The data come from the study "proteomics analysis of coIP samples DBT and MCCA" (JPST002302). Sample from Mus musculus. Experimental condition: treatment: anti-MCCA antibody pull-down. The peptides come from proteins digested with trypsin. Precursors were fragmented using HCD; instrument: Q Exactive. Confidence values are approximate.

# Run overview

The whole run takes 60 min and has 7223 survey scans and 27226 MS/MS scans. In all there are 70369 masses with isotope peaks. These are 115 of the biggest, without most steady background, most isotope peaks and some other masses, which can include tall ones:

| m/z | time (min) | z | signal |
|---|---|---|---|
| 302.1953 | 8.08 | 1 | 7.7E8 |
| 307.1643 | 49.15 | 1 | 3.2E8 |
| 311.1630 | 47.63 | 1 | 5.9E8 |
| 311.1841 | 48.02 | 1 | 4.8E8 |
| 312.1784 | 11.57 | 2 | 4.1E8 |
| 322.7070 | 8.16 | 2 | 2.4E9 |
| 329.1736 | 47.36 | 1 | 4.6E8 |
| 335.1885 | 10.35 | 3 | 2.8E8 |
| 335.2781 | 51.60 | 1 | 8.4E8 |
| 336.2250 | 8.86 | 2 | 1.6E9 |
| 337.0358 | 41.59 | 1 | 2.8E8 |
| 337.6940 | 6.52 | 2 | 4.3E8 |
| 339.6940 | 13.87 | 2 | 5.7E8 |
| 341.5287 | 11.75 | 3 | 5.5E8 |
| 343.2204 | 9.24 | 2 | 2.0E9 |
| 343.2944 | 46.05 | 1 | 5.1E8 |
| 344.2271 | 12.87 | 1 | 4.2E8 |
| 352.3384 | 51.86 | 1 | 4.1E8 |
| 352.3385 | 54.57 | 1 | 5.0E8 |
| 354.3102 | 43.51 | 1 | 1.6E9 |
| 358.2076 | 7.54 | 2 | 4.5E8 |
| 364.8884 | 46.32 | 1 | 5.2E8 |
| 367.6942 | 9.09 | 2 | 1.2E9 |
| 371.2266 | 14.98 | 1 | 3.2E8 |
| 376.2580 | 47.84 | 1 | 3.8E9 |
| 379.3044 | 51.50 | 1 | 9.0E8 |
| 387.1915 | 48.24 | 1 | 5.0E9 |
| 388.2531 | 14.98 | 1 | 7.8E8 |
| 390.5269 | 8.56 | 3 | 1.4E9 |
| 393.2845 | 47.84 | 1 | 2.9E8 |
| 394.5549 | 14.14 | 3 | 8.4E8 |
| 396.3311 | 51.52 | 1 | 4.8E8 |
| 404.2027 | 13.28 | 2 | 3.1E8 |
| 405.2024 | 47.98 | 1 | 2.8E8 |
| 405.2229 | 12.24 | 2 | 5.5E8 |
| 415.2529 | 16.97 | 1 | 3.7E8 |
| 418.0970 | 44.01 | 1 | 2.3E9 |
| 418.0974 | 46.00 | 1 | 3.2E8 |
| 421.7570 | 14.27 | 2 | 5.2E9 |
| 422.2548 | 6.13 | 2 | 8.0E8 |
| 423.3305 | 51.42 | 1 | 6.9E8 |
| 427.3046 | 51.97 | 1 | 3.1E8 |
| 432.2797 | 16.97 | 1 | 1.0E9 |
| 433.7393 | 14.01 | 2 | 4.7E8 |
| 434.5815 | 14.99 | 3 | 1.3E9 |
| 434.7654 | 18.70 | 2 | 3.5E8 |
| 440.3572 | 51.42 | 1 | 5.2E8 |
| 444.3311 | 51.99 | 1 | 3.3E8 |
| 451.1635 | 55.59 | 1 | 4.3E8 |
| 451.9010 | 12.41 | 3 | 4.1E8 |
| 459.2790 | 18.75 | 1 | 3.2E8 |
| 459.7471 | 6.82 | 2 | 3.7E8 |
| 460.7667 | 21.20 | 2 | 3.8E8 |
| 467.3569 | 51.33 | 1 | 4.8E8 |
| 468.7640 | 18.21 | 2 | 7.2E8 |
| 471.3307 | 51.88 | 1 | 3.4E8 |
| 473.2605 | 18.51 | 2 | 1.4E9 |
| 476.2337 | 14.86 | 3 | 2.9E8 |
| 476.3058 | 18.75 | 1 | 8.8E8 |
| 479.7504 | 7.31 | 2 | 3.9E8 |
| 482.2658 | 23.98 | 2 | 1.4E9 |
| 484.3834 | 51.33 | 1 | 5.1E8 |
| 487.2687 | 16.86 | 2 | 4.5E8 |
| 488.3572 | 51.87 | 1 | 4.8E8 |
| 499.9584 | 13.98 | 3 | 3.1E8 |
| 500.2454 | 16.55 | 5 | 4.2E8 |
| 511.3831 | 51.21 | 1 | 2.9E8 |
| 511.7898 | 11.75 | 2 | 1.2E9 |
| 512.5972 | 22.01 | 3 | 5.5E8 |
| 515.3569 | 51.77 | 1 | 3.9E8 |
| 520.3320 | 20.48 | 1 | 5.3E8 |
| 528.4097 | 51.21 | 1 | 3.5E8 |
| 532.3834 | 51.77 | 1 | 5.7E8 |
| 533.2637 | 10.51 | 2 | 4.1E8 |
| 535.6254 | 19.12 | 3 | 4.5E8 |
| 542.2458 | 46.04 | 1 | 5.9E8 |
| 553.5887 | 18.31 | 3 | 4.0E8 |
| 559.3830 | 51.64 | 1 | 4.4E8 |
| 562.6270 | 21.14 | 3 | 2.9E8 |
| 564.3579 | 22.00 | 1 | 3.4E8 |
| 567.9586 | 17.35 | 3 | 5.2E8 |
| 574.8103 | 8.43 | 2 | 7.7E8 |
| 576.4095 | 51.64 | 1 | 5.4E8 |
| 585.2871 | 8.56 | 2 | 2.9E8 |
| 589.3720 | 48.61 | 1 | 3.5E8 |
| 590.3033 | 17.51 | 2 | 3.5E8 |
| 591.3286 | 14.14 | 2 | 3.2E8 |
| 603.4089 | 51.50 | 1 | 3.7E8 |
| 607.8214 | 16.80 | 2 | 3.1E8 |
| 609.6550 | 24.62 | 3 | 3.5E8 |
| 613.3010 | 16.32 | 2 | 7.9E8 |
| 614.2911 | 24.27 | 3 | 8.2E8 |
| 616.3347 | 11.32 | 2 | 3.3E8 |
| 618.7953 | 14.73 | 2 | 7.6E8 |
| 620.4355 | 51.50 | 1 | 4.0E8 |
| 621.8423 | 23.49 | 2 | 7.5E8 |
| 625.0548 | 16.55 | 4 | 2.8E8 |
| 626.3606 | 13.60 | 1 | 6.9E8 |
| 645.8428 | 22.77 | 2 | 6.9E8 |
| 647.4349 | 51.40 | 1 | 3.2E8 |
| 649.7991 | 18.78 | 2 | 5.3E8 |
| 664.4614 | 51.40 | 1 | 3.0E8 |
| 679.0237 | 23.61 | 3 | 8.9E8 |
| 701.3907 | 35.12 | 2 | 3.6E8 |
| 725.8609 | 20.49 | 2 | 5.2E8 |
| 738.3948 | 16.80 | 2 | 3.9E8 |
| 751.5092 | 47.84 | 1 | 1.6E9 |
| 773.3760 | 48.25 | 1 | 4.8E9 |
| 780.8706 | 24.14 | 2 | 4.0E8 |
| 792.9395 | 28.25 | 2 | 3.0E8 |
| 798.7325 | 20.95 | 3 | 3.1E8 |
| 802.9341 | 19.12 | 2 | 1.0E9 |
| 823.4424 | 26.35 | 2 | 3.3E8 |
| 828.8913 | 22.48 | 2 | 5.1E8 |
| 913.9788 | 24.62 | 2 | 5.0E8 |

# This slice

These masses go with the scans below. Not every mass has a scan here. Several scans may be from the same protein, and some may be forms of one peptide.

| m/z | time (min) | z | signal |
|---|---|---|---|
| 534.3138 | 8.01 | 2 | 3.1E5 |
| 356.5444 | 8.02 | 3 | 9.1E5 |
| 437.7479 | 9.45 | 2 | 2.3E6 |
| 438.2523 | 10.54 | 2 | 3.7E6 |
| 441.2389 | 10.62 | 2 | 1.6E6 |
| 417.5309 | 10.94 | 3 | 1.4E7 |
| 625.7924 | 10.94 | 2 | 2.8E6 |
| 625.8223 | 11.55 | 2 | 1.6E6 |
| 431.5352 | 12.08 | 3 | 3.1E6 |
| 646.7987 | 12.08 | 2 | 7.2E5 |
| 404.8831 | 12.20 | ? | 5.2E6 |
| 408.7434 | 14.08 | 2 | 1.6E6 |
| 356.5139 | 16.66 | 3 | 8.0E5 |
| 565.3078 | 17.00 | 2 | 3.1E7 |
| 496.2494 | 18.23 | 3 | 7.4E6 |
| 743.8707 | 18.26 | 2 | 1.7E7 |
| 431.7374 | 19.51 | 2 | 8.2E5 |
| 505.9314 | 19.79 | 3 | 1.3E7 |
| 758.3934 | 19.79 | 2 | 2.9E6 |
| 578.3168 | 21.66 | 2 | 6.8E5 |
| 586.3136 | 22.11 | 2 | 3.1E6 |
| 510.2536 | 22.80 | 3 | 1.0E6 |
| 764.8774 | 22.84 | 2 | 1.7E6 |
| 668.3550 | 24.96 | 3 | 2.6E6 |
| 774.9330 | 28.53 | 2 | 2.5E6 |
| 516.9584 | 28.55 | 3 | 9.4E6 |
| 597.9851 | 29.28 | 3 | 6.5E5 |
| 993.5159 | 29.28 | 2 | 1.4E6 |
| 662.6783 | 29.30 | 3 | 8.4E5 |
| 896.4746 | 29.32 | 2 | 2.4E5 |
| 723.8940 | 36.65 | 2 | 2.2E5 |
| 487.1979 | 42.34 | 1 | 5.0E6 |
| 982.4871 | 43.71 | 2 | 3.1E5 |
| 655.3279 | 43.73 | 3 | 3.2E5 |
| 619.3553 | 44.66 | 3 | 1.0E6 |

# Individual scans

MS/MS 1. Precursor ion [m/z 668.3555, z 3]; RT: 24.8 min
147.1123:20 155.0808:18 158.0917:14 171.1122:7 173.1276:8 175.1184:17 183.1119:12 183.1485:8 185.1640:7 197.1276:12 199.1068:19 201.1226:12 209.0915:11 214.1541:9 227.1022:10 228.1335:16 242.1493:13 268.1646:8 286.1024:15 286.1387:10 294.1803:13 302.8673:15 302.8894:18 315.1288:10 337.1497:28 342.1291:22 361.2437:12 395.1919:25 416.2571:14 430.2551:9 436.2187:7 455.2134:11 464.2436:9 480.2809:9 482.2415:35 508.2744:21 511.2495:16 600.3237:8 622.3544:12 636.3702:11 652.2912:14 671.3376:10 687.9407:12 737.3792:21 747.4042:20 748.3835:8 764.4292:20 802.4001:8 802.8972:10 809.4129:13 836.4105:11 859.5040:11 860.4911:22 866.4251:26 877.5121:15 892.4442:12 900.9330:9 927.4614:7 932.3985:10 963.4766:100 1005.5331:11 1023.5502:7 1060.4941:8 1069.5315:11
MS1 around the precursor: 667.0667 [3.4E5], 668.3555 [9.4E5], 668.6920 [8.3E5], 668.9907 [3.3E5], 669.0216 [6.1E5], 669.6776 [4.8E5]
Ion assignments:
147.1123 y1+ +K
294.1803 y2+ +F
622.3544 y5+ +INT
737.3792 y6+ +D
866.4251 y7+ +E
963.4766 y8+ +P
482.2415 y8++
242.1493 b2+ +QL
764.4292 b7+
877.5121 b8+ +L
747.4042 b7-NH3+
859.5040 b8-H2O+
860.4911 b8-NH3+
430.2551 b8-H2O++
1023.5502 b9-NH3+
214.1541 a2+
342.1291 internal-PED
395.1919 internal-PPAE
455.2134 internal-PEDI
508.2744 internal-PPAEL
671.3376 internal-PPAELY
Candidate sequences: {"QLKPPAELYPEDINTFK": "almost certain"}

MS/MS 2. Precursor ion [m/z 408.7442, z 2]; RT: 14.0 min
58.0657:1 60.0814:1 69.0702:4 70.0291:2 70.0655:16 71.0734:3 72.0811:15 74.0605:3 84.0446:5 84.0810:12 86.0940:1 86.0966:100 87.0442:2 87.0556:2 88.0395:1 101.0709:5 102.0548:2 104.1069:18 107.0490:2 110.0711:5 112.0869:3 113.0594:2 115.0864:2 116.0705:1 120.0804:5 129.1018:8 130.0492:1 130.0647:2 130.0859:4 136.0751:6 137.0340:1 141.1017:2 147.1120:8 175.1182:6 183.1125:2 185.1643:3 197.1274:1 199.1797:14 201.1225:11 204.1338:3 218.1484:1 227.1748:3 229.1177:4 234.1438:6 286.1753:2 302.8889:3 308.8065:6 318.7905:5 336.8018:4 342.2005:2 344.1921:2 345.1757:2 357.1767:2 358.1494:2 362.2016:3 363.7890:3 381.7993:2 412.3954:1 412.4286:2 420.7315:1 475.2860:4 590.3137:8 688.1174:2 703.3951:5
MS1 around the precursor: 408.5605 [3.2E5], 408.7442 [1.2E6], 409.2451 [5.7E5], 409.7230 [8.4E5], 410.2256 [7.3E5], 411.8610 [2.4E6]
Ion assignments:
147.1120 y1+ +K
234.1438 y2+ +S
362.2016 y3+ +Q
475.2860 y4+ +L
590.3137 y5+ +D
703.3951 y6+ +L
227.1748 b2+ +IL
342.2005 b3+ +D
129.1018 y1-H2O+
130.0859 y1-NH3+
344.1921 y3-H2O+
345.1757 y3-NH3+
199.1797 a2+
201.1225 internal-LD-CO
229.1177 internal-LD
357.1767 internal-DLQ
84.0446 immonium Q-NH3
84.0810 immonium K-NH3
86.0966 immonium L/I
88.0395 immonium D
101.0709 immonium Q
Candidate sequences: {"ILDLQSK": "about even", "ILDIQSK": "about even"}
The sequence fits with Ile and with Leu.

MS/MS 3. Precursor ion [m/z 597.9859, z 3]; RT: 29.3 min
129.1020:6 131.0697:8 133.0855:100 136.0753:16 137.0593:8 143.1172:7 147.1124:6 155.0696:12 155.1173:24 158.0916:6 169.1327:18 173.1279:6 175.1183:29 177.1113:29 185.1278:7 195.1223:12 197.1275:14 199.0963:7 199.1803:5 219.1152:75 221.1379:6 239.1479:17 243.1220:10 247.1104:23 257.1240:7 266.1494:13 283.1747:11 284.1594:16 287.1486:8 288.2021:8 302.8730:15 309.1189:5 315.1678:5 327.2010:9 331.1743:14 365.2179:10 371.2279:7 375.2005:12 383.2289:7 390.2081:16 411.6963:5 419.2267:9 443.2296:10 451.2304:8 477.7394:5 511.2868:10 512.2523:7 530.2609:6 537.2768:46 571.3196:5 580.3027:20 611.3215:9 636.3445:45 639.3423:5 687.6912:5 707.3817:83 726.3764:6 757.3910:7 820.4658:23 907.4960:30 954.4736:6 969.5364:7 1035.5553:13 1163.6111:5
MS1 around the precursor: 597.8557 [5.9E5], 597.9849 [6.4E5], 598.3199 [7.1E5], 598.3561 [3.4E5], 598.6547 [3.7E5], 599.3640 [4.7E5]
Ion assignments:
175.1183 y1+ +R
390.2081 y3+ +SQ
537.2768 y4+ +F
636.3445 y5+ +V
707.3817 y6+ +A
820.4658 y7+ +L
907.4960 y8+ +S
1035.5553 y9+ +Q
1163.6111 y10+ +Q
247.1104 b2+ +M[Oxidation]V
443.2296 b4+ +PV
530.2609 b5+ +S
757.3910 b7+ +VQ
158.0916 y1-NH3+
512.2523 b5-H2O+
611.3215 b6-H2O+
954.4736 b9-H2O+
219.1152 a2+
169.1327 internal-VP-CO
185.1278 internal-LA
197.1275 internal-VP
257.1240 internal-QQ
266.1494 internal-PVS-H2O
284.1594 internal-PVS
315.1678 internal-SVQ
371.2279 internal-SLAV
383.2289 internal-VPVS
511.2868 internal-PVSVQ
639.3423 internal-PVSVQQ
Candidate sequences: {"M[Oxidation]VPVSVQQSLAVFSQR": "almost certain"}

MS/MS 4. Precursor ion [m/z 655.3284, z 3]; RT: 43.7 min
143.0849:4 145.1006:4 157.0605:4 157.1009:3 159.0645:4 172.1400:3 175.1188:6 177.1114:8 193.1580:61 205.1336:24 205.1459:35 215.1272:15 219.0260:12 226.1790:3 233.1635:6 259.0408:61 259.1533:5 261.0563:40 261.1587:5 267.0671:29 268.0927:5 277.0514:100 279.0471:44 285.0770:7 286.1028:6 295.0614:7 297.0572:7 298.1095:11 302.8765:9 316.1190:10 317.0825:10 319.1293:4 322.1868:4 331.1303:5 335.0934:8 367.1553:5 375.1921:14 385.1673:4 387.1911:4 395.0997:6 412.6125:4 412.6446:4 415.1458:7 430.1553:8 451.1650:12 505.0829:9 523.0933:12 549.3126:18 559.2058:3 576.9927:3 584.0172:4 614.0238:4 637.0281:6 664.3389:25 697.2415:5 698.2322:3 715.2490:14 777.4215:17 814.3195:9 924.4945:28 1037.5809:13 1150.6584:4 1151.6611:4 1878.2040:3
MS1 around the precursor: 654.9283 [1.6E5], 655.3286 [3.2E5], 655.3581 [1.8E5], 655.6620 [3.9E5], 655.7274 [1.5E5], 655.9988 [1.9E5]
Ion assignments:
175.1188 y1+ +R
322.1868 y2+ +F
549.3126 y4+ +NI
664.3389 y5+ +D
777.4215 y6+ +I
924.4945 y7+ +F
1037.5809 y8+ +L
1150.6584 y9+ +L
286.1028 b2+ +[Acetyl]-DQ
415.1458 b3+ +E
715.2490 b6+ +GQD
814.3195 b7+ +V
268.0927 b2-H2O+
697.2415 b6-H2O+
698.2322 b6-NH3+
1151.6611 y9+ isotope
Candidate sequences: {"[Acetyl]-DQEGQDVLLFIDNIFR": "highly likely"}

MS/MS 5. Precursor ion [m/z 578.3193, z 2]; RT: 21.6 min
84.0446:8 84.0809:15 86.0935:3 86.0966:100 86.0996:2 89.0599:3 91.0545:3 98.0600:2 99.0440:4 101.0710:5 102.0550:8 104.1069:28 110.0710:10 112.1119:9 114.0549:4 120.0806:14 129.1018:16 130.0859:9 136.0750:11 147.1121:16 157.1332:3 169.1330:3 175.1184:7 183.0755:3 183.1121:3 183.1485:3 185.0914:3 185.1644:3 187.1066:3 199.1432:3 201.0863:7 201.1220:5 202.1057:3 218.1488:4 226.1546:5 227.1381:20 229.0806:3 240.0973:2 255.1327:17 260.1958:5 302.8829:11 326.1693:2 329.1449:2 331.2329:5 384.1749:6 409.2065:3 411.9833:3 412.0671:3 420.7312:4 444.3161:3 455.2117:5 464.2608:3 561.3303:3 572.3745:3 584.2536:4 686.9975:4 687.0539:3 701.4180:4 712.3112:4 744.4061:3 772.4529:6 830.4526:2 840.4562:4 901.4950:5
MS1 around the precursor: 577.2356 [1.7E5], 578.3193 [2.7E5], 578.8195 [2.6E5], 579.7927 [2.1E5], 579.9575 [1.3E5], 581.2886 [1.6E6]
Ion assignments:
147.1121 y1+ +K
260.1958 y2+ +L
331.2329 y3+ +A
444.3161 y4+ +L
572.3745 y5+ +Q
701.4180 y6+ +E
772.4529 y7+ +A
901.4950 y8+ +E
255.1327 b2+ +[Delta:H(2)C(2)]-LD
384.1749 b3+ +E
455.2117 b4+ +A
584.2536 b5+ +E
712.3112 b6+ +Q
129.1018 y1-H2O+
130.0859 y1-NH3+
112.1119 a1+
227.1381 a2+
183.0755 internal-EA-H2O
201.0863 internal-EA
329.1449 internal-AEQ
84.0446 immonium E-H2O
84.0809 immonium K-NH3
86.0966 immonium L/I
101.0710 immonium Q
102.0550 immonium E
Candidate sequences: {"[Delta:H(2)C(2)]-LDEAEQLALK": "about even", "[Delta:H(2)C(2)]-LDEAEQIALK": "about even"}
The sequence fits with Ile and with Leu.

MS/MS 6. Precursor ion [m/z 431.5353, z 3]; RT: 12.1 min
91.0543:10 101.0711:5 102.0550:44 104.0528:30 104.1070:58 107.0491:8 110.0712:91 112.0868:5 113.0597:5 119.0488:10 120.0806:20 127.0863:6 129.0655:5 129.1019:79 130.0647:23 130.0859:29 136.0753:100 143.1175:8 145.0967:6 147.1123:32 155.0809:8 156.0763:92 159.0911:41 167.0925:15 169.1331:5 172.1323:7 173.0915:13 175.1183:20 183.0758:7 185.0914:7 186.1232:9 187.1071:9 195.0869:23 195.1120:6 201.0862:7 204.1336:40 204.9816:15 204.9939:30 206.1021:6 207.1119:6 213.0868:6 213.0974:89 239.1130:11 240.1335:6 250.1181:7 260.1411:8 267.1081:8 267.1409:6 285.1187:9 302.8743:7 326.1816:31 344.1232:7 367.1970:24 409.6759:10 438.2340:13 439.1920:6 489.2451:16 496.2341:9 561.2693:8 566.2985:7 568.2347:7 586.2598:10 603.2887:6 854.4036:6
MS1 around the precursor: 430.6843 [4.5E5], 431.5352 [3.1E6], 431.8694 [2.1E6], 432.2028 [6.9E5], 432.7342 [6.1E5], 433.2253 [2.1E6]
Ion assignments:
147.1123 y1+ +K
204.1336 y2+ +G
367.1970 y3+ +Y
438.2340 y4+ +A
854.4036 y7+ +ETW
496.2341 y8++ +H
201.0862 b2+ +[Acetyl]-AS
439.1920 b4+ +TH
568.2347 b5+ +E
129.1019 y1-H2O+
130.0859 y1-NH3+
186.1232 y2-H2O+
187.1071 y2-NH3+
183.0758 b2-H2O+
173.0915 a2+
102.0550 immonium E
110.0712 immonium H
136.0753 immonium Y
159.0911 immonium W
Candidate sequences: {"[Acetyl]-ASTHETWAYGK": "highly likely"}

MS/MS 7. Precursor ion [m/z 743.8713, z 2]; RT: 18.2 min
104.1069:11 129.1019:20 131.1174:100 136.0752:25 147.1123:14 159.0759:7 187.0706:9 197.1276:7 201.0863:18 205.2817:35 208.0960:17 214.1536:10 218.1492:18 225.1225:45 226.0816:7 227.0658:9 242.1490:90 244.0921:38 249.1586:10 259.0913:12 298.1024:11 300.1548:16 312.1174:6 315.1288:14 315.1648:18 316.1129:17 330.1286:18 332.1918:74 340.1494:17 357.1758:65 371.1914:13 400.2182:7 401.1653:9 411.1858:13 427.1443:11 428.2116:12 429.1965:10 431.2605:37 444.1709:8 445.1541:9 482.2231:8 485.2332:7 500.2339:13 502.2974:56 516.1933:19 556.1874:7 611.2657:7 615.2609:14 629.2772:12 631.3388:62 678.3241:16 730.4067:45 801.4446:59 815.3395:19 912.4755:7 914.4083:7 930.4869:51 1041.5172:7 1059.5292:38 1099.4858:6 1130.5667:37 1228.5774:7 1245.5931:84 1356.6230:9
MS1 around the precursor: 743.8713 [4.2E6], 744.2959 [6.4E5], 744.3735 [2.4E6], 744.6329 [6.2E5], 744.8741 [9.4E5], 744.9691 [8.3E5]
Ion assignments:
147.1123 y1+ +K
218.1492 y2+ +A
332.1918 y3+ +N
431.2605 y4+ +V
502.2974 y5+ +A
631.3388 y6+ +E
730.4067 y7+ +V
801.4446 y8+ +A
930.4869 y9+ +E
1059.5292 y10+ +E
1130.5667 y11+ +A
1245.5931 y12+ +D
242.1490 b2+ +LQ
357.1758 b3+ +D
428.2116 b4+ +A
129.1019 y1-H2O+
315.1648 y3-NH3+
912.4755 y9-H2O+
1041.5172 y10-H2O+
1356.6230 y13-NH3+
678.3241 y13-H2O++
225.1225 b2-NH3+
340.1494 b3-NH3+
411.1858 b4-NH3+
214.1536 a2+
400.2182 a4+
159.0759 internal-DA-CO
187.0706 internal-DA
201.0863 internal-AE
244.0921 internal-QD
259.0913 internal-EE
298.1024 internal-DAE-H2O
300.1548 internal-EAV
312.1174 internal-AEE-H2O
315.1288 internal-QDA
316.1129 internal-DAE
330.1286 internal-AEE
371.1914 internal-AVEA
401.1653 internal-AEEA
429.1965 internal-EEAV
444.1709 internal-QDAE
445.1541 internal-DAEE
Candidate sequences: {"LQDAEEAVEAVNAK": "almost certain"}

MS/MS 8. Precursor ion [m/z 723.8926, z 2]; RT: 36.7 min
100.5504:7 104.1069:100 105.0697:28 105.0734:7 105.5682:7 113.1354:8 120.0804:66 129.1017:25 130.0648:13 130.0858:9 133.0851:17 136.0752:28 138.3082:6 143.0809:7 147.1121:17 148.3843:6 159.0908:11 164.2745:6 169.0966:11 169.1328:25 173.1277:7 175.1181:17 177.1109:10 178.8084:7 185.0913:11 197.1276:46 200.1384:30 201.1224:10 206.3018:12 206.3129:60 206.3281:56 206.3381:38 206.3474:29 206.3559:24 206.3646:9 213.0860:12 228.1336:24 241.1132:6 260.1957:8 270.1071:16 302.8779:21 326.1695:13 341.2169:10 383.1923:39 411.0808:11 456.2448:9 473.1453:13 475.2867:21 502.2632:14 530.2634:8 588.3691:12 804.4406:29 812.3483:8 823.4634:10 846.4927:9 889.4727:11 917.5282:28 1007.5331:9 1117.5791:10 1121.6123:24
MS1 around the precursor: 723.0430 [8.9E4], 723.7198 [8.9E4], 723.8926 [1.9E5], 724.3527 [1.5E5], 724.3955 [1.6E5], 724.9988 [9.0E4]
Ion assignments:
147.1121 y1+ +K
260.1957 y2+ +L
475.2867 y4+ +SQ
588.3691 y5+ +L
804.4406 y7+ +TD
917.5282 y8+ +L
1121.6123 y10+ +GF
197.1276 b2+ +[Delta:H(2)C(2)]-IG
326.1695 b3+ +E
383.1923 b4+ +G
530.2634 b5+ +F
129.1017 y1-H2O+
130.0858 y1-NH3+
169.1328 a2+
502.2632 a5+
120.0804 immonium F
Candidate sequences: {"[Delta:H(2)C(2)]-IGEGFLTDLSQLK": "highly likely"}

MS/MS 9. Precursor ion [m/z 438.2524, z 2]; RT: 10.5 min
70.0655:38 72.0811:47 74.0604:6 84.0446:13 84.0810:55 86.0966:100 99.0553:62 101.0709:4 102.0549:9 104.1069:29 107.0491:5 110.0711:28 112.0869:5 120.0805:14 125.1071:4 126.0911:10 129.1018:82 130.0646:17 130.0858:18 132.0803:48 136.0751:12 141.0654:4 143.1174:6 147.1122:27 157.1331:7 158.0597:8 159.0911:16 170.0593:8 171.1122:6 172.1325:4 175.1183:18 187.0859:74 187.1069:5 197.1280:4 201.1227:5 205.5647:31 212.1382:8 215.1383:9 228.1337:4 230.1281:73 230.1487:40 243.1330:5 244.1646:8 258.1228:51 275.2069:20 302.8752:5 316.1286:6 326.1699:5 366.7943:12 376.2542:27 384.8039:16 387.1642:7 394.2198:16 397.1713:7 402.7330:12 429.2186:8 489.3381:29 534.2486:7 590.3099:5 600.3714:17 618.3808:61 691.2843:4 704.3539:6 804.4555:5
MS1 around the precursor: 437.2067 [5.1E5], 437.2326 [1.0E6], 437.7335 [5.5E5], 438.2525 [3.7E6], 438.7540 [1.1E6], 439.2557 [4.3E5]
Ion assignments:
147.1122 y1+ +K
275.2069 y2+ +K
376.2542 y3+ +T
489.3381 y4+ +I
618.3808 y5+ +E
804.4555 y6+ +W
402.7330 y6++
258.1228 b2+ +AW
387.1642 b3+ +E
129.1018 y1-H2O+
130.0858 y1-NH3+
600.3714 y5-H2O+
394.2198 y6-NH3++
230.1281 a2+
74.0604 immonium T
84.0446 immonium E-H2O
84.0810 immonium K-NH3
86.0966 immonium L/I
102.0549 immonium E
159.0911 immonium W
Candidate sequences: {"AWEITKK": "almost certain"}

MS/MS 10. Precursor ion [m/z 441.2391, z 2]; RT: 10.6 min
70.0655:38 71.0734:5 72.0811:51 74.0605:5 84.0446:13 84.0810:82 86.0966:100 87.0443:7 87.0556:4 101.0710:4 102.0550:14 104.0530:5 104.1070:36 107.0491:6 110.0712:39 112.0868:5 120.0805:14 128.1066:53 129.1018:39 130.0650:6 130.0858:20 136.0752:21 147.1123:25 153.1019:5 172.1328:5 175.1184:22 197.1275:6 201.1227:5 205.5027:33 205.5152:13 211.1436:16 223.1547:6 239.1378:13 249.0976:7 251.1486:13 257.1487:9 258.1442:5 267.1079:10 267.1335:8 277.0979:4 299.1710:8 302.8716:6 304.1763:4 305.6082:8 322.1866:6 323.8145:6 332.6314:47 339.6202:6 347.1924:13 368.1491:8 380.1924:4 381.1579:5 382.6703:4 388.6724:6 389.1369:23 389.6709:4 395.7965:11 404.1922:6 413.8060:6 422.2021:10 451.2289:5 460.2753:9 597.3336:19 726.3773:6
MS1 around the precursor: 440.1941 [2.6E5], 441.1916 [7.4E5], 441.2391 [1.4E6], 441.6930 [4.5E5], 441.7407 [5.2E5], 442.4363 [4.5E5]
Ion assignments:
147.1123 y1+ +K
347.1924 y3+ +AE
460.2753 y4+ +L
597.3336 y5+ +H
299.1710 y5++
726.3773 y6+ +E
422.2021 b3+ +[Acetyl]-LEH
129.1018 y1-H2O+
130.0858 y1-NH3+
258.1442 y2-H2O+
267.1335 b2-H2O+
404.1922 b3-H2O+
128.1066 a1+
257.1487 a2+
322.1866 internal-HLA
380.1924 internal-EHL
451.2289 internal-EHLA
84.0446 immonium E-H2O
84.0810 immonium K-NH3
86.0966 immonium L/I
102.0550 immonium E
110.0712 immonium H
Candidate sequences: {"[Acetyl]-LEHLAEK": "highly likely"}

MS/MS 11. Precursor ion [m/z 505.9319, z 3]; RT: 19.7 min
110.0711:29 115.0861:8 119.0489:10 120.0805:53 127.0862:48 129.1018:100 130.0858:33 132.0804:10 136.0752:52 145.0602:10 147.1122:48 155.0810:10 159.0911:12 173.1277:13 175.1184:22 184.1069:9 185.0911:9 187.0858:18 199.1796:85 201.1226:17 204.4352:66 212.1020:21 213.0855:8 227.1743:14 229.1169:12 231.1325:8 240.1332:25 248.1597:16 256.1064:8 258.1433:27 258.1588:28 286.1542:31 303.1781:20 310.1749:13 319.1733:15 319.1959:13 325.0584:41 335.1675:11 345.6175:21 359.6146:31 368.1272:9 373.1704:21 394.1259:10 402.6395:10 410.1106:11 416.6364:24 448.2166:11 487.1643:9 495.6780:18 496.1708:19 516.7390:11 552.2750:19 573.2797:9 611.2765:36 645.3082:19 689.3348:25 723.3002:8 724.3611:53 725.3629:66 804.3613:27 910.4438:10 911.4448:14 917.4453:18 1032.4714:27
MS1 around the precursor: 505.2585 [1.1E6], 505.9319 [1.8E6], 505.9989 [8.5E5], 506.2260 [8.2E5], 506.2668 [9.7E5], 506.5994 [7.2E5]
Ion assignments:
147.1122 y1+ +K
310.1749 y2+ +Y
552.2750 y4+ +NQ
689.3348 y5+ +H
804.3613 y6+ +D
917.4453 y7+ +I
1032.4714 y8+ +D
516.7390 y8++
573.2797 y9++ +L
645.3082 y11++ +GS
227.1743 b2+ +LL
129.1018 y1-H2O+
130.0858 y1-NH3+
199.1796 a2+
240.1332 internal-LGS-H2O
258.1433 internal-LGS
373.1704 internal-GSLD
110.0711 immonium H
136.0752 immonium Y
Candidate sequences: {"LLGSLDIDHNQYK": "almost certain"}
Probable co-eluting peptide: VWLYEGSR, charge 2, m/z 505.26; its peaks: y1+ 175.1184, b2+ 286.1542, y3+ 319.1733, y4+ 448.2166, y5+ 611.2765, y6+ 724.3611, y7+ 910.4438

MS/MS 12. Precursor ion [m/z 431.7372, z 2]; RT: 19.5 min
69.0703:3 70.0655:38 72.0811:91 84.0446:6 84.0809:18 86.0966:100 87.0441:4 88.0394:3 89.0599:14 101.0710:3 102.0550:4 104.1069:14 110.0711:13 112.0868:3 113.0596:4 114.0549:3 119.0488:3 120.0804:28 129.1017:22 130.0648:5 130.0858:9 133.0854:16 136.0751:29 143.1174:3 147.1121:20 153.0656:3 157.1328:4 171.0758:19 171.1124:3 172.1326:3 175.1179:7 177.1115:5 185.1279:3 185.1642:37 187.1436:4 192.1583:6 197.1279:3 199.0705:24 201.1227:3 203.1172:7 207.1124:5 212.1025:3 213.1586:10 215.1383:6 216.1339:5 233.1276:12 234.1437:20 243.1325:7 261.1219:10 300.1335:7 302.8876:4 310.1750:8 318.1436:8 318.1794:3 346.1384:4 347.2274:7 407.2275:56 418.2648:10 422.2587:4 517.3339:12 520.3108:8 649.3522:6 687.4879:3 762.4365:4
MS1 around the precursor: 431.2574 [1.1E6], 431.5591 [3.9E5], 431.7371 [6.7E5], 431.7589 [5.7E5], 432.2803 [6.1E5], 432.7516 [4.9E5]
Ion assignments:
147.1121 y1+ +K
234.1437 y2+ +S
347.2274 y3+ +L
418.2648 y4+ +A
517.3339 y5+ +V
199.0705 b2+ +[Delta:H(2)C(2)]-DG
346.1384 b3+ +F
129.1017 y1-H2O+
130.0858 y1-NH3+
216.1339 y2-H2O+
201.1227 y4-NH3++
114.0549 a1+
171.0758 a2+
318.1436 a3+
143.1174 internal-VA-CO
157.1328 internal-AL-CO
171.1124 internal-VA
185.1279 internal-AL
318.1794 internal-FVA
72.0811 immonium V
84.0809 immonium K-NH3
86.0966 immonium L/I
88.0394 immonium D
120.0804 immonium F
Candidate sequences: {"[Delta:H(2)C(2)]-DGFVALSK": "highly likely"}

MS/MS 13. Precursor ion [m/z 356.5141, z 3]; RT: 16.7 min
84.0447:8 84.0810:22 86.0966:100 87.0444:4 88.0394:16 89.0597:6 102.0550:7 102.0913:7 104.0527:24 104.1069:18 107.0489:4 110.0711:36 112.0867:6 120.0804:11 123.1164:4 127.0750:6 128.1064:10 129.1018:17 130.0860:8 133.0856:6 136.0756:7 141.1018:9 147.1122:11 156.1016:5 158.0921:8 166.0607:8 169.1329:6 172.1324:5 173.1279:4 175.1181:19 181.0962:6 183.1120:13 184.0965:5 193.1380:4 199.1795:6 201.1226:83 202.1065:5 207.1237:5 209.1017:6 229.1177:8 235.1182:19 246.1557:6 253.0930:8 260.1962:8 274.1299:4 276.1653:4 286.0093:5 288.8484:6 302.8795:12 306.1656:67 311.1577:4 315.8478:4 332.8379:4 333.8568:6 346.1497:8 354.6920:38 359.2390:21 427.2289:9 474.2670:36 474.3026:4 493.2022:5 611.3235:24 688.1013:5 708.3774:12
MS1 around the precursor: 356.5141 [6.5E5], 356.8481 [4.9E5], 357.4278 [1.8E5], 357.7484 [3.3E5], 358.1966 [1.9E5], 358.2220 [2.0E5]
Ion assignments:
175.1181 y1+ +R
246.1557 y2+ +A
359.2390 y3+ +L
474.2670 y4+ +D
611.3235 y5+ +H
306.1656 y5++
708.3774 y6+ +P
354.6920 y6++
229.1177 b2+ +DL
158.0921 y1-NH3+
346.1497 b6-H2O++
88.0394 a1+
201.1226 a2+
207.1237 internal-PH-CO
235.1182 internal-PH
253.0930 internal-HD
86.0966 immonium L/I
104.0527 immonium M
110.0711 immonium H
112.0867 immonium R-NH3
Candidate sequences: {"DLMPHDLAR": "almost certain"}

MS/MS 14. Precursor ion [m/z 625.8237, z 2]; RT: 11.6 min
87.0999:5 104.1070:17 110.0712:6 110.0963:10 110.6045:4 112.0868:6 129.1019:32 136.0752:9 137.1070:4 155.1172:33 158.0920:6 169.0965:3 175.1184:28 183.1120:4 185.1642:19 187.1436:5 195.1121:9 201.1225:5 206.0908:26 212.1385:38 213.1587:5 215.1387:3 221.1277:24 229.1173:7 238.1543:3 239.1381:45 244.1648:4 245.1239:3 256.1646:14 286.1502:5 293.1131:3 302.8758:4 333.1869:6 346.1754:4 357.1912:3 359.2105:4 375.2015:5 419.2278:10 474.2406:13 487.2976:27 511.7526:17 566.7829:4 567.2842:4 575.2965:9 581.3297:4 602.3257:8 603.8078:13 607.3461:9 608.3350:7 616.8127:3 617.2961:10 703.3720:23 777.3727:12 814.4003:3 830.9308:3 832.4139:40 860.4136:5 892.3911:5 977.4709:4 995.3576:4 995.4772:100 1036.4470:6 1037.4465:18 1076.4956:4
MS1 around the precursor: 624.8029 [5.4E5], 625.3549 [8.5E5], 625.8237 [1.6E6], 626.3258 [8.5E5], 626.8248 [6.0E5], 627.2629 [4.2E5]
Ion assignments:
175.1184 y1+ +R
487.2976 y4+ +AIQ
602.3257 y5+ +D
703.3720 y6+ +T
832.4139 y7+ +E
995.4772 y8+ +Y
256.1646 b2+ +[Delta:H(2)C(2)]-TK
419.2278 b3+ +Y
158.0920 y1-NH3+
286.1502 y2-NH3+
814.4003 y7-H2O+
977.4709 y8-H2O+
238.1543 b2-H2O+
239.1381 b2-NH3+
616.8127 p-H2O++
293.1131 internal-YE
112.0868 immonium R-NH3
136.0752 immonium Y
Candidate sequences: {"[Delta:H(2)C(2)]-TKYETDAIQR": "less likely"}

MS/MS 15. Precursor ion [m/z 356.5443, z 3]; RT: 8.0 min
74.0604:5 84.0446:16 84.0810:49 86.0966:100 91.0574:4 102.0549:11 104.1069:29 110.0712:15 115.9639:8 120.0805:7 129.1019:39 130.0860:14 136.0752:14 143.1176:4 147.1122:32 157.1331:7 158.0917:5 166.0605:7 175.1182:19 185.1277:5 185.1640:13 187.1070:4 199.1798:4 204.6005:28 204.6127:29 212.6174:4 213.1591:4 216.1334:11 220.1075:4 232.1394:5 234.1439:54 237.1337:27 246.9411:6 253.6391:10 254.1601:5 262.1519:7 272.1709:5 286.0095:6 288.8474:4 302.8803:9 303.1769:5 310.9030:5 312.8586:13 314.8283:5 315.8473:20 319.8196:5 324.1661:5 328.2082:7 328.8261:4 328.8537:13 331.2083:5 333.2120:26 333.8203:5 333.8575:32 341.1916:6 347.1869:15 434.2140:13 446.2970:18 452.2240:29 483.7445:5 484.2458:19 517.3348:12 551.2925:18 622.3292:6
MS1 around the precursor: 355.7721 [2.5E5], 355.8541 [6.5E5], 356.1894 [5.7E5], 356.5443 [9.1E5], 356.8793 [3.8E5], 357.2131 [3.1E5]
Ion assignments:
147.1122 y1+ +K
74.0604 y1++
234.1439 y2+ +S
333.2120 y3+ +V
446.2970 y4+ +I
517.3348 y5+ +A
237.1337 b2+ +VH
324.1661 b3+ +S
452.2240 b4+ +Q
551.2925 b5+ +V
622.3292 b6+ +A
129.1019 y1-H2O+
130.0860 y1-NH3+
216.1334 y2-H2O+
434.2140 b4-H2O+
157.1331 internal-AI-CO
185.1277 internal-AI
185.1640 internal-IV-CO
187.1070 internal-VS
213.1591 internal-IV
84.0446 immonium Q-NH3
84.0810 immonium K-NH3
86.0966 immonium L/I
110.0712 immonium H
Candidate sequences: {"VHSQVAIVSK": "almost certain"}

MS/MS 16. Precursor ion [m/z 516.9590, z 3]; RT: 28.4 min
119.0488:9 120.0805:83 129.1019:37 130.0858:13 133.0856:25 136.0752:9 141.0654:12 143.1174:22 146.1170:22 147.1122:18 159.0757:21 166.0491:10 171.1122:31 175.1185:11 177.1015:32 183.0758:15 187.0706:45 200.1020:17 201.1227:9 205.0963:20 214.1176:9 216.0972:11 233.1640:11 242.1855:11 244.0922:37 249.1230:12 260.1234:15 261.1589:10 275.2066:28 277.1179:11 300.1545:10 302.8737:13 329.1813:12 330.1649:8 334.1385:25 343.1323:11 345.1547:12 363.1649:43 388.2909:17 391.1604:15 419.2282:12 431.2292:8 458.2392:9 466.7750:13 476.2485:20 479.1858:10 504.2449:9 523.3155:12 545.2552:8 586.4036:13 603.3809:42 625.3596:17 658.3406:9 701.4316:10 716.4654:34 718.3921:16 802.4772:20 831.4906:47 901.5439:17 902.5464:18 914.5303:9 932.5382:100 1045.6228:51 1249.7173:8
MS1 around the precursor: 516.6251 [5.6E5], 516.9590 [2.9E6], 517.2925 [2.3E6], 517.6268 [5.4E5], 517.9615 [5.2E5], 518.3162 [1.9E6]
Ion assignments:
147.1122 y1+ +K
275.2066 y2+ +K
388.2909 y3+ +L
603.3809 y5+ +SQ
716.4654 y6+ +L
831.4906 y7+ +D
932.5382 y8+ +T
466.7750 y8++
1045.6228 y9+ +L
523.3155 y9++
1249.7173 y11+ +GF
625.3596 y11++
718.3921 y13++ +GE
171.1122 b2+ +IG
300.1545 b3+ +E
504.2449 b5+ +GF
129.1019 y1-H2O+
130.0858 y1-NH3+
914.5303 y8-H2O+
143.1174 a2+
476.2485 a5+
159.0757 internal-GE-CO
177.1015 internal-GF-CO
187.0706 internal-GE
201.1227 internal-LS
205.0963 internal-GF
216.0972 internal-SQ
233.1640 internal-FL-CO
242.1855 internal-LK
244.0922 internal-GEG
261.1589 internal-FL
329.1813 internal-LSQ
330.1649 internal-LTD
334.1385 internal-EGF
391.1604 internal-GEGF
419.2282 internal-GFLT
120.0805 immonium F
Candidate sequences: {"IGEGFLTDLSQLKK": "almost certain"}

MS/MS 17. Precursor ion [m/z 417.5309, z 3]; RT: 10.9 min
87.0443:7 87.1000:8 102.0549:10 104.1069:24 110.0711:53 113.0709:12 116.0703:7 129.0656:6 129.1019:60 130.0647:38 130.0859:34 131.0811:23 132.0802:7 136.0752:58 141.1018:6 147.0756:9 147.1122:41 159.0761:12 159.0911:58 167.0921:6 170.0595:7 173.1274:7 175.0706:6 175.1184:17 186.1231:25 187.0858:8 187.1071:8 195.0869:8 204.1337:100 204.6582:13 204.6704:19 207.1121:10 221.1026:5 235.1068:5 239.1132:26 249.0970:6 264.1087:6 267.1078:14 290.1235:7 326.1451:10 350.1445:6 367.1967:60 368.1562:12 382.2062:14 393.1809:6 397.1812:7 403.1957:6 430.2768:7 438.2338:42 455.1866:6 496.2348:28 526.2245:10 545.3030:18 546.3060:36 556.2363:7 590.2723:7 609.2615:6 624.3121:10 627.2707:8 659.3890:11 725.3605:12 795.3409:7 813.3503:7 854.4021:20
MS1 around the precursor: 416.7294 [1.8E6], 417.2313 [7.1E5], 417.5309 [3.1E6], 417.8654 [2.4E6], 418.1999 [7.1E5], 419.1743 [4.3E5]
Against scan 6, the neutral mass is about 42.01 Da lighter. Recurring here: scan 6's y1+, y2+, y3+, y4+, y7+ and y8++. Moved by the same mass: that scan's b2+ to 159.0761, b4+ to 397.1812, b5+ to 526.2245.
Ion assignments:
147.1122 y1+ +K
204.1337 y2+ +G
367.1967 y3+ +Y
438.2338 y4+ +A
624.3121 y5+ +W
725.3605 y6+ +T
854.4021 y7+ +E
496.2348 y8++ +H
590.2723 y10++ +ST
159.0761 b2+ +AS
397.1812 b4+ +TH
526.2245 b5+ +E
627.2707 b6+ +T
813.3503 b7+ +W
129.1019 y1-H2O+
130.0859 y1-NH3+
186.1231 y2-H2O+
187.1071 y2-NH3+
609.2615 b6-H2O+
795.3409 b7-H2O+
131.0811 a2+
207.1121 internal-AY-CO
221.1026 internal-TH-H2O
235.1068 internal-AY
239.1132 internal-TH
249.0970 internal-HE-H2O
267.1078 internal-HE
326.1451 internal-STH
350.1445 internal-THE-H2O
368.1562 internal-THE
455.1866 internal-STHE
102.0549 immonium E
110.0711 immonium H
136.0752 immonium Y
159.0911 immonium W
Candidate sequences: {"ASTHETWAYGK": "almost certain"}

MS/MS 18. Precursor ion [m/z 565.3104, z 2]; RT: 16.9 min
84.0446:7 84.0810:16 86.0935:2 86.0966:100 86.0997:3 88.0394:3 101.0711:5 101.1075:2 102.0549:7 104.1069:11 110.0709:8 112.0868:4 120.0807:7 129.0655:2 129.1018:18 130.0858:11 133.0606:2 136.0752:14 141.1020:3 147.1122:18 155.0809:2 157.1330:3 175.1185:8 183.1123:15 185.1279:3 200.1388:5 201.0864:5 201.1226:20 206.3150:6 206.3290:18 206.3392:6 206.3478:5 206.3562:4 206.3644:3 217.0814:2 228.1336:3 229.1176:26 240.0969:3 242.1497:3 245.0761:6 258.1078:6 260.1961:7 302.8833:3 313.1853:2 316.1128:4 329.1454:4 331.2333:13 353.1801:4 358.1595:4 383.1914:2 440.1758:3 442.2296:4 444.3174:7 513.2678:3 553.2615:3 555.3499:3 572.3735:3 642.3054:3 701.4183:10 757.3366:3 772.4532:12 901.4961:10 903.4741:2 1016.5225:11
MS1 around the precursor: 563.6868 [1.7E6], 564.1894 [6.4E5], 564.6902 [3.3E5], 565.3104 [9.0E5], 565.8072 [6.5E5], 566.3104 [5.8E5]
Ion assignments:
147.1122 y1+ +K
260.1961 y2+ +L
331.2333 y3+ +A
444.3174 y4+ +L
572.3735 y5+ +Q
701.4183 y6+ +E
772.4532 y7+ +A
901.4961 y8+ +E
1016.5225 y9+ +D
229.1176 b2+ +LD
358.1595 b3+ +E
129.1018 y1-H2O+
130.0858 y1-NH3+
555.3499 y5-NH3+
201.1226 a2+
157.1330 internal-LA-CO
185.1279 internal-LA
201.0864 internal-EA
217.0814 internal-DE-CO
240.0969 internal-EQ-H2O
242.1497 internal-QL
245.0761 internal-DE
258.1078 internal-EQ
313.1853 internal-QLA
316.1128 internal-DEA
329.1454 internal-AEQ
442.2296 internal-AEQL
84.0446 immonium E-H2O
84.0810 immonium K-NH3
86.0966 immonium L/I
88.0394 immonium D
101.0711 immonium Q
101.1075 immonium K
102.0549 immonium E
Candidate sequences: {"LDEAEQLALK": "about even", "LDEAEQIALK": "about even"}
The sequence fits with Ile and with Leu.

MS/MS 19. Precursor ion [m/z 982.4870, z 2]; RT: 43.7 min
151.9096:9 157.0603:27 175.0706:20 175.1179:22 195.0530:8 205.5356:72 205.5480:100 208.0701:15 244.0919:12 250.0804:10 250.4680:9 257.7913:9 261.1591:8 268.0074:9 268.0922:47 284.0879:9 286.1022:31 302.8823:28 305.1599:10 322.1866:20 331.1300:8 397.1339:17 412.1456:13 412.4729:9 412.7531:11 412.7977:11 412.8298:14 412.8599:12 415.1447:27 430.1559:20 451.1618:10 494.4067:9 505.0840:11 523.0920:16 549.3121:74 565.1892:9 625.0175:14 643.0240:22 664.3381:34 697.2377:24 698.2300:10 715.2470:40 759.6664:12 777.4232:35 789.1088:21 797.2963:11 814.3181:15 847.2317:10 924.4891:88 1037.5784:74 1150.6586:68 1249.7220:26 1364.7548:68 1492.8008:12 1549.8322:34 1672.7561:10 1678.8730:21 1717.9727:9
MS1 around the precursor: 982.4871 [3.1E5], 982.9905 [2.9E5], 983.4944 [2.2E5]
The same neutral mass as scan 4, in a different charge state and at about the same time. Shared peaks include that scan's y1+, y2+, y4+, y5+, y6+, y7+, y8+ and y9+.
Ion assignments:
175.1179 y1+ +R
322.1866 y2+ +F
549.3121 y4+ +NI
664.3381 y5+ +D
777.4232 y6+ +I
924.4891 y7+ +F
1037.5784 y8+ +L
1150.6586 y9+ +L
1249.7220 y10+ +V
1364.7548 y11+ +D
1492.8008 y12+ +Q
1549.8322 y13+ +G
1678.8730 y14+ +E
286.1022 b2+ +[Acetyl]-DQ
415.1447 b3+ +E
715.2470 b6+ +GQD
814.3181 b7+ +V
305.1599 y2-NH3+
268.0922 b2-H2O+
397.1339 b3-H2O+
697.2377 b6-H2O+
698.2300 b6-NH3+
797.2963 b7-NH3+
244.0919 internal-QD
261.1591 internal-LF
430.1559 internal-EGQD
Candidate sequences: {"[Acetyl]-DQEGQDVLLFIDNIFR": "about even"}

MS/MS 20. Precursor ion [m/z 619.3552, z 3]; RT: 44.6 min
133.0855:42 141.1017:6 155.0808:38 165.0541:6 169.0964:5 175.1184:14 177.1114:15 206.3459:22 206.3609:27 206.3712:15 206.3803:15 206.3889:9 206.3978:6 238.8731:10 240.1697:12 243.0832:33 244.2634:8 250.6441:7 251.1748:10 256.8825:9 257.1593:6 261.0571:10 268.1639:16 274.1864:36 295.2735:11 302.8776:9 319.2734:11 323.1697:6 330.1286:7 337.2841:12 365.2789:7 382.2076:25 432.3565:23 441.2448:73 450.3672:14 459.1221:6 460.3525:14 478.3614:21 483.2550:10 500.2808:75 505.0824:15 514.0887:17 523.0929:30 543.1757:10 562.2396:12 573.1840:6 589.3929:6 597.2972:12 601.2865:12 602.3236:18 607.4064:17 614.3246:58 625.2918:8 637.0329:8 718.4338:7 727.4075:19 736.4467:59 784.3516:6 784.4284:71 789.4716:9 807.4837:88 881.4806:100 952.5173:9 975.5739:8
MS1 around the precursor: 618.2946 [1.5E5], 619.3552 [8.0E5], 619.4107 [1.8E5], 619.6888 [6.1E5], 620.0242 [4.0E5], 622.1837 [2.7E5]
Ion assignments:
175.1184 y1+ +R
274.1864 y2+ +V
500.2808 y4+ +PE
250.6441 y4++
614.3246 y5+ +N
257.1593 y2-NH3+
483.2550 y4-NH3+
597.2972 y5-NH3+
Candidate sequences: {"RSAMRAVAALLTNPEVR picked at isotope +1": "about even"}

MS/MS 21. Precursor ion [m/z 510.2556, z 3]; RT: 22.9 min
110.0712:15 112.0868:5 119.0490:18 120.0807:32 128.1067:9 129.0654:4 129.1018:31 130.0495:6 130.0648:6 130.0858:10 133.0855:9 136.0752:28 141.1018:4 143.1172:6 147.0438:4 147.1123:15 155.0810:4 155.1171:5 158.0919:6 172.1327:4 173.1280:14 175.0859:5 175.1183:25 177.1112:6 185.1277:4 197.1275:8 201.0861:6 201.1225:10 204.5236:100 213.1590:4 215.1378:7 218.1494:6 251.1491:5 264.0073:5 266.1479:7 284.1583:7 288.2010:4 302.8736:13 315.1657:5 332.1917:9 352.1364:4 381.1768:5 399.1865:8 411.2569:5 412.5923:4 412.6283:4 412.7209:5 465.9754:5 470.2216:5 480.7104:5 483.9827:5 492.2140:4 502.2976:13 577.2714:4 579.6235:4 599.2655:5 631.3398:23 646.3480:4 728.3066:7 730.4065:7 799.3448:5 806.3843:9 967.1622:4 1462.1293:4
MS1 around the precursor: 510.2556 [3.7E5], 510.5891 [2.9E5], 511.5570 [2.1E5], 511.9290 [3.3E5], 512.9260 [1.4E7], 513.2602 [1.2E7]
Relative to scan 7, this peptide measures about 42.02 Da heavier. Recurring here: that scan's y1+, y2+, y3+, y5+, y6+ and y7+. Moved by the same mass: that scan's b2+ to 284.1583, b3+ to 399.1865, b4+ to 470.2216.
Ion assignments:
147.1123 y1+ +K
218.1494 y2+ +A
332.1917 y3+ +N
502.2976 y5+ +AV
631.3398 y6+ +E
730.4065 y7+ +V
284.1583 b2+ +[Acetyl]-LQ
399.1865 b3+ +D
470.2216 b4+ +A
599.2655 b5+ +E
728.3066 b6+ +E
799.3448 b7+ +A
129.1018 y1-H2O+
130.0858 y1-NH3+
201.1225 y2-NH3+
315.1657 y3-NH3+
266.1479 b2-H2O+
381.1768 b3-H2O+
128.1067 a1+
Candidate sequences: {"[Acetyl]-LQDAEEAVEAVNAK": "highly likely"}

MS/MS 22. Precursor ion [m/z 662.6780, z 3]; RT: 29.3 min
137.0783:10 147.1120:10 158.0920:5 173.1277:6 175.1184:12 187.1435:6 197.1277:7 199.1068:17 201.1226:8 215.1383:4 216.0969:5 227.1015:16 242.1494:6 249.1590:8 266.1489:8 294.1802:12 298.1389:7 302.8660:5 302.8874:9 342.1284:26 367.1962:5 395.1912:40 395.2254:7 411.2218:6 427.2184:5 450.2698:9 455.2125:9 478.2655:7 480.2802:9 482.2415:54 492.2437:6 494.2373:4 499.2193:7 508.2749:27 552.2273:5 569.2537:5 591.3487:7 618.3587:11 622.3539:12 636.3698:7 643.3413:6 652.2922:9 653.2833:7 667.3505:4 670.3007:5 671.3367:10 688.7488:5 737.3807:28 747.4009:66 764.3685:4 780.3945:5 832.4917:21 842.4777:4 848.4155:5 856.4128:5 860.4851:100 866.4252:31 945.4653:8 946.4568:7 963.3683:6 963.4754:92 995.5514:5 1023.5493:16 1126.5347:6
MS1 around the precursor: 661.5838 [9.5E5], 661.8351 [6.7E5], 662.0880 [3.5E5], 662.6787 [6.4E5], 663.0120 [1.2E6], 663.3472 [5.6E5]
Compared with scan 1, the neutral mass is about 17.03 Da lighter. Shared peaks include scan 1's y1+, y2+, y5+, y6+, y7+, y8+ and y8++. Moved by the same mass: that scan's b7+ to 747.4009, b8+ to 860.4851.
Ion assignments:
147.1120 y1+ +K
294.1802 y2+ +F
395.2254 y3+ +T
622.3539 y5+ +IN
737.3807 y6+ +D
866.4252 y7+ +E
963.4754 y8+ +P
482.2415 y8++
1126.5347 y9+ +Y
450.2698 b4+
618.3587 b6+ +PA
747.4009 b7+ +E
860.4851 b8+ +L
1023.5493 b9+ +Y
492.2437 y4-NH3+
848.4155 y7-H2O+
945.4653 y8-H2O+
946.4568 y8-NH3+
842.4777 b8-H2O+
197.1277 a2+
832.4917 a8+
995.5514 a9+
199.1068 internal-PE-CO
216.0969 internal-NT
227.1015 internal-PE
266.1489 internal-PPA
298.1389 internal-PAE
342.1284 internal-PED
395.1912 internal-PPAE
411.2218 internal-PAEL
455.2125 internal-PEDI
508.2749 internal-PPAEL
569.2537 internal-PEDIN
670.3007 internal-PEDINT
671.3367 internal-PPAELY
Candidate sequences: {"[Gln->pyro-Glu]-QLKPPAELYPEDINTFK": "almost certain"}

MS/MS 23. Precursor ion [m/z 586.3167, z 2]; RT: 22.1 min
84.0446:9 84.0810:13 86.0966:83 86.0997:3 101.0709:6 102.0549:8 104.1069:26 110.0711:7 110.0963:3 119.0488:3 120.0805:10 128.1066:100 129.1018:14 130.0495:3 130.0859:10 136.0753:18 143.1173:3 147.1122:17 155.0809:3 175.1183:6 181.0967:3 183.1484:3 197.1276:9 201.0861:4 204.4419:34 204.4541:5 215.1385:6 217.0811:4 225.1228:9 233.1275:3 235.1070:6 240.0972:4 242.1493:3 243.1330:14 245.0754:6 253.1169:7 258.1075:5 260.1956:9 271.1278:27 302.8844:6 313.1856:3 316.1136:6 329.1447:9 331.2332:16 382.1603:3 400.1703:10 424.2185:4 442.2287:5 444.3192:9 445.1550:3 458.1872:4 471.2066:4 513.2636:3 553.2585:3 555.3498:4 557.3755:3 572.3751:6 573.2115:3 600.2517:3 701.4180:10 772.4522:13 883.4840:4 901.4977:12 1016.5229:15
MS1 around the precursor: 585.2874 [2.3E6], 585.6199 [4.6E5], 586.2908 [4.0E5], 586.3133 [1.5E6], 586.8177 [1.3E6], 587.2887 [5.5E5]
Ion assignments:
147.1122 y1+ +K
260.1956 y2+ +L
331.2332 y3+ +A
444.3192 y4+ +L
572.3751 y5+ +Q
701.4180 y6+ +E
772.4522 y7+ +A
901.4977 y8+ +E
1016.5229 y9+ +D
271.1278 b2+ +[Acetyl]-LD
400.1703 b3+ +E
471.2066 b4+ +A
600.2517 b5+ +E
129.1018 y1-H2O+
130.0859 y1-NH3+
555.3498 y5-NH3+
883.4840 y8-H2O+
253.1169 b2-H2O+
382.1603 b3-H2O+
128.1066 a1+
243.1330 a2+
201.0861 internal-EA
217.0811 internal-DE-CO
240.0972 internal-EQ-H2O
242.1493 internal-QL
245.0754 internal-DE
258.1075 internal-EQ
313.1856 internal-QLA
316.1136 internal-DEA
329.1447 internal-AEQ
442.2287 internal-AEQL
445.1550 internal-DEAE
458.1872 internal-EAEQ
84.0446 immonium E-H2O
84.0810 immonium K-NH3
86.0966 immonium L/I
101.0709 immonium Q
102.0549 immonium E
Candidate sequences: {"[Acetyl]-LDEAEQLALK": "about even", "[Acetyl]-LDEAEQIALK": "about even"}
The sequence fits with Ile and with Leu.

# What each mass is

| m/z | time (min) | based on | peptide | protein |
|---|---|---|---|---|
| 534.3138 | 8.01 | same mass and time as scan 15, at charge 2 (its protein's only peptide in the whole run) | VHSQVAIVSK | Pdlim5 (rests on one peptide) |
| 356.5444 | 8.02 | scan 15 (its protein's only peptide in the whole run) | VHSQVAIVSK | Pdlim5 (rests on one peptide) |
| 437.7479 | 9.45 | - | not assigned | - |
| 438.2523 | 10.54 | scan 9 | AWEITKK | Pygb (or a close relative) |
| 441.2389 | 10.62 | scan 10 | [Acetyl]-LEHLAEK | Actn2 |
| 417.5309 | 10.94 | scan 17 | ASTHETWAYGK | Actn2 |
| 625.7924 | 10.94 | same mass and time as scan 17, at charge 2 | ASTHETWAYGK | Actn2 |
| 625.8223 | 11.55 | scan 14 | [Delta:H(2)C(2)]-TKYETDAIQR (only a guess) | Myh6 (or a close relative), if the peptide is right |
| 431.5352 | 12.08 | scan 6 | [Acetyl]-ASTHETWAYGK | Actn2 |
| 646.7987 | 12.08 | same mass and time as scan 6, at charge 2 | [Acetyl]-ASTHETWAYGK | Actn2 |
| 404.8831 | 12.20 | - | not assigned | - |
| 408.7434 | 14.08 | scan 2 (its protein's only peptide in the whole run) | ILDLQSK (I or L uncertain) | Tnni3k (rests on one peptide) |
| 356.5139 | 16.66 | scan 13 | DLMPHDLAR | Hadhb |
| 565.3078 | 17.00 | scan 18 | LDEAEQLALK (I or L uncertain) | Myh6 (or a close relative) |
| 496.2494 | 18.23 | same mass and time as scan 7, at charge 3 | LQDAEEAVEAVNAK | Myh6 (or a close relative) |
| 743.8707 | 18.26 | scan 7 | LQDAEEAVEAVNAK | Myh6 (or a close relative) |
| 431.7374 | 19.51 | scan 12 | [Delta:H(2)C(2)]-DGFVALSK | Ddx1 |
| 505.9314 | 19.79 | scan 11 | LLGSLDIDHNQYK | Myh6 (or a close relative) |
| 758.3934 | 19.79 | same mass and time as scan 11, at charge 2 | LLGSLDIDHNQYK | Myh6 (or a close relative) |
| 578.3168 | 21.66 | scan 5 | [Delta:H(2)C(2)]-LDEAEQLALK (I or L uncertain) | Myh6 (or a close relative) |
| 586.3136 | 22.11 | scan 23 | [Acetyl]-LDEAEQLALK (I or L uncertain) | Myh6 (or a close relative) |
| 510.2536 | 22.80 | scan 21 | [Acetyl]-LQDAEEAVEAVNAK | Myh6 (or a close relative) |
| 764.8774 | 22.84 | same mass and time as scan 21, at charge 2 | [Acetyl]-LQDAEEAVEAVNAK | Myh6 (or a close relative) |
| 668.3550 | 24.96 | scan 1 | QLKPPAELYPEDINTFK | Immt |
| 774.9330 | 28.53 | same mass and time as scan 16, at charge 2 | IGEGFLTDLSQLKK | Pygb |
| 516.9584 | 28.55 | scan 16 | IGEGFLTDLSQLKK | Pygb |
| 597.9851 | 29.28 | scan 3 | M[Oxidation]VPVSVQQSLAVFSQR | Pdcd6ip |
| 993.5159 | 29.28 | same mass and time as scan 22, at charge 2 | [Gln->pyro-Glu]-QLKPPAELYPEDINTFK | Immt |
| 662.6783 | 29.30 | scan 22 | [Gln->pyro-Glu]-QLKPPAELYPEDINTFK | Immt |
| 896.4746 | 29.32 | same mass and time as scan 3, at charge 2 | M[Oxidation]VPVSVQQSLAVFSQR | Pdcd6ip |
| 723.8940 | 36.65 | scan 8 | [Delta:H(2)C(2)]-IGEGFLTDLSQLK | Pygb |
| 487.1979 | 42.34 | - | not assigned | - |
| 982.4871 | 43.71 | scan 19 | [Acetyl]-DQEGQDVLLFIDNIFR (uncertain) | Atp5f1b, if the peptide is right |
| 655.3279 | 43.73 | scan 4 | [Acetyl]-DQEGQDVLLFIDNIFR | Atp5f1b |
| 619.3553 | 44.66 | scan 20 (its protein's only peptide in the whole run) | RSAMRAVAALLTNPEVR picked at isotope +1 (uncertain) | Cand2, if the peptide is right (rests on one peptide) |

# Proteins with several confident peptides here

- Scans 5, 7, 11, 18, 21 and 23: 3 peptides of Myosin-6 (Myh6, Q02566). These scans cover residues 747-759, 1399-1412 and 1799-1808 of its 1938 residues. Each could also come from a close relative. Scan 14 may belong here too.
- Scans 6, 10 and 17: 2 peptides of Alpha-actinin-2 (Actn2, Q9JI91). These scans cover residues 399-405 and 410-420 of its 894 residues.
- Scans 8, 9 and 16: 3 peptides of Glycogen phosphorylase, brain form (Pygb, Q8CI94). These scans cover residues 365-371 and 508-521 of its 843 residues. 1 of the peptides could also come from a close relative.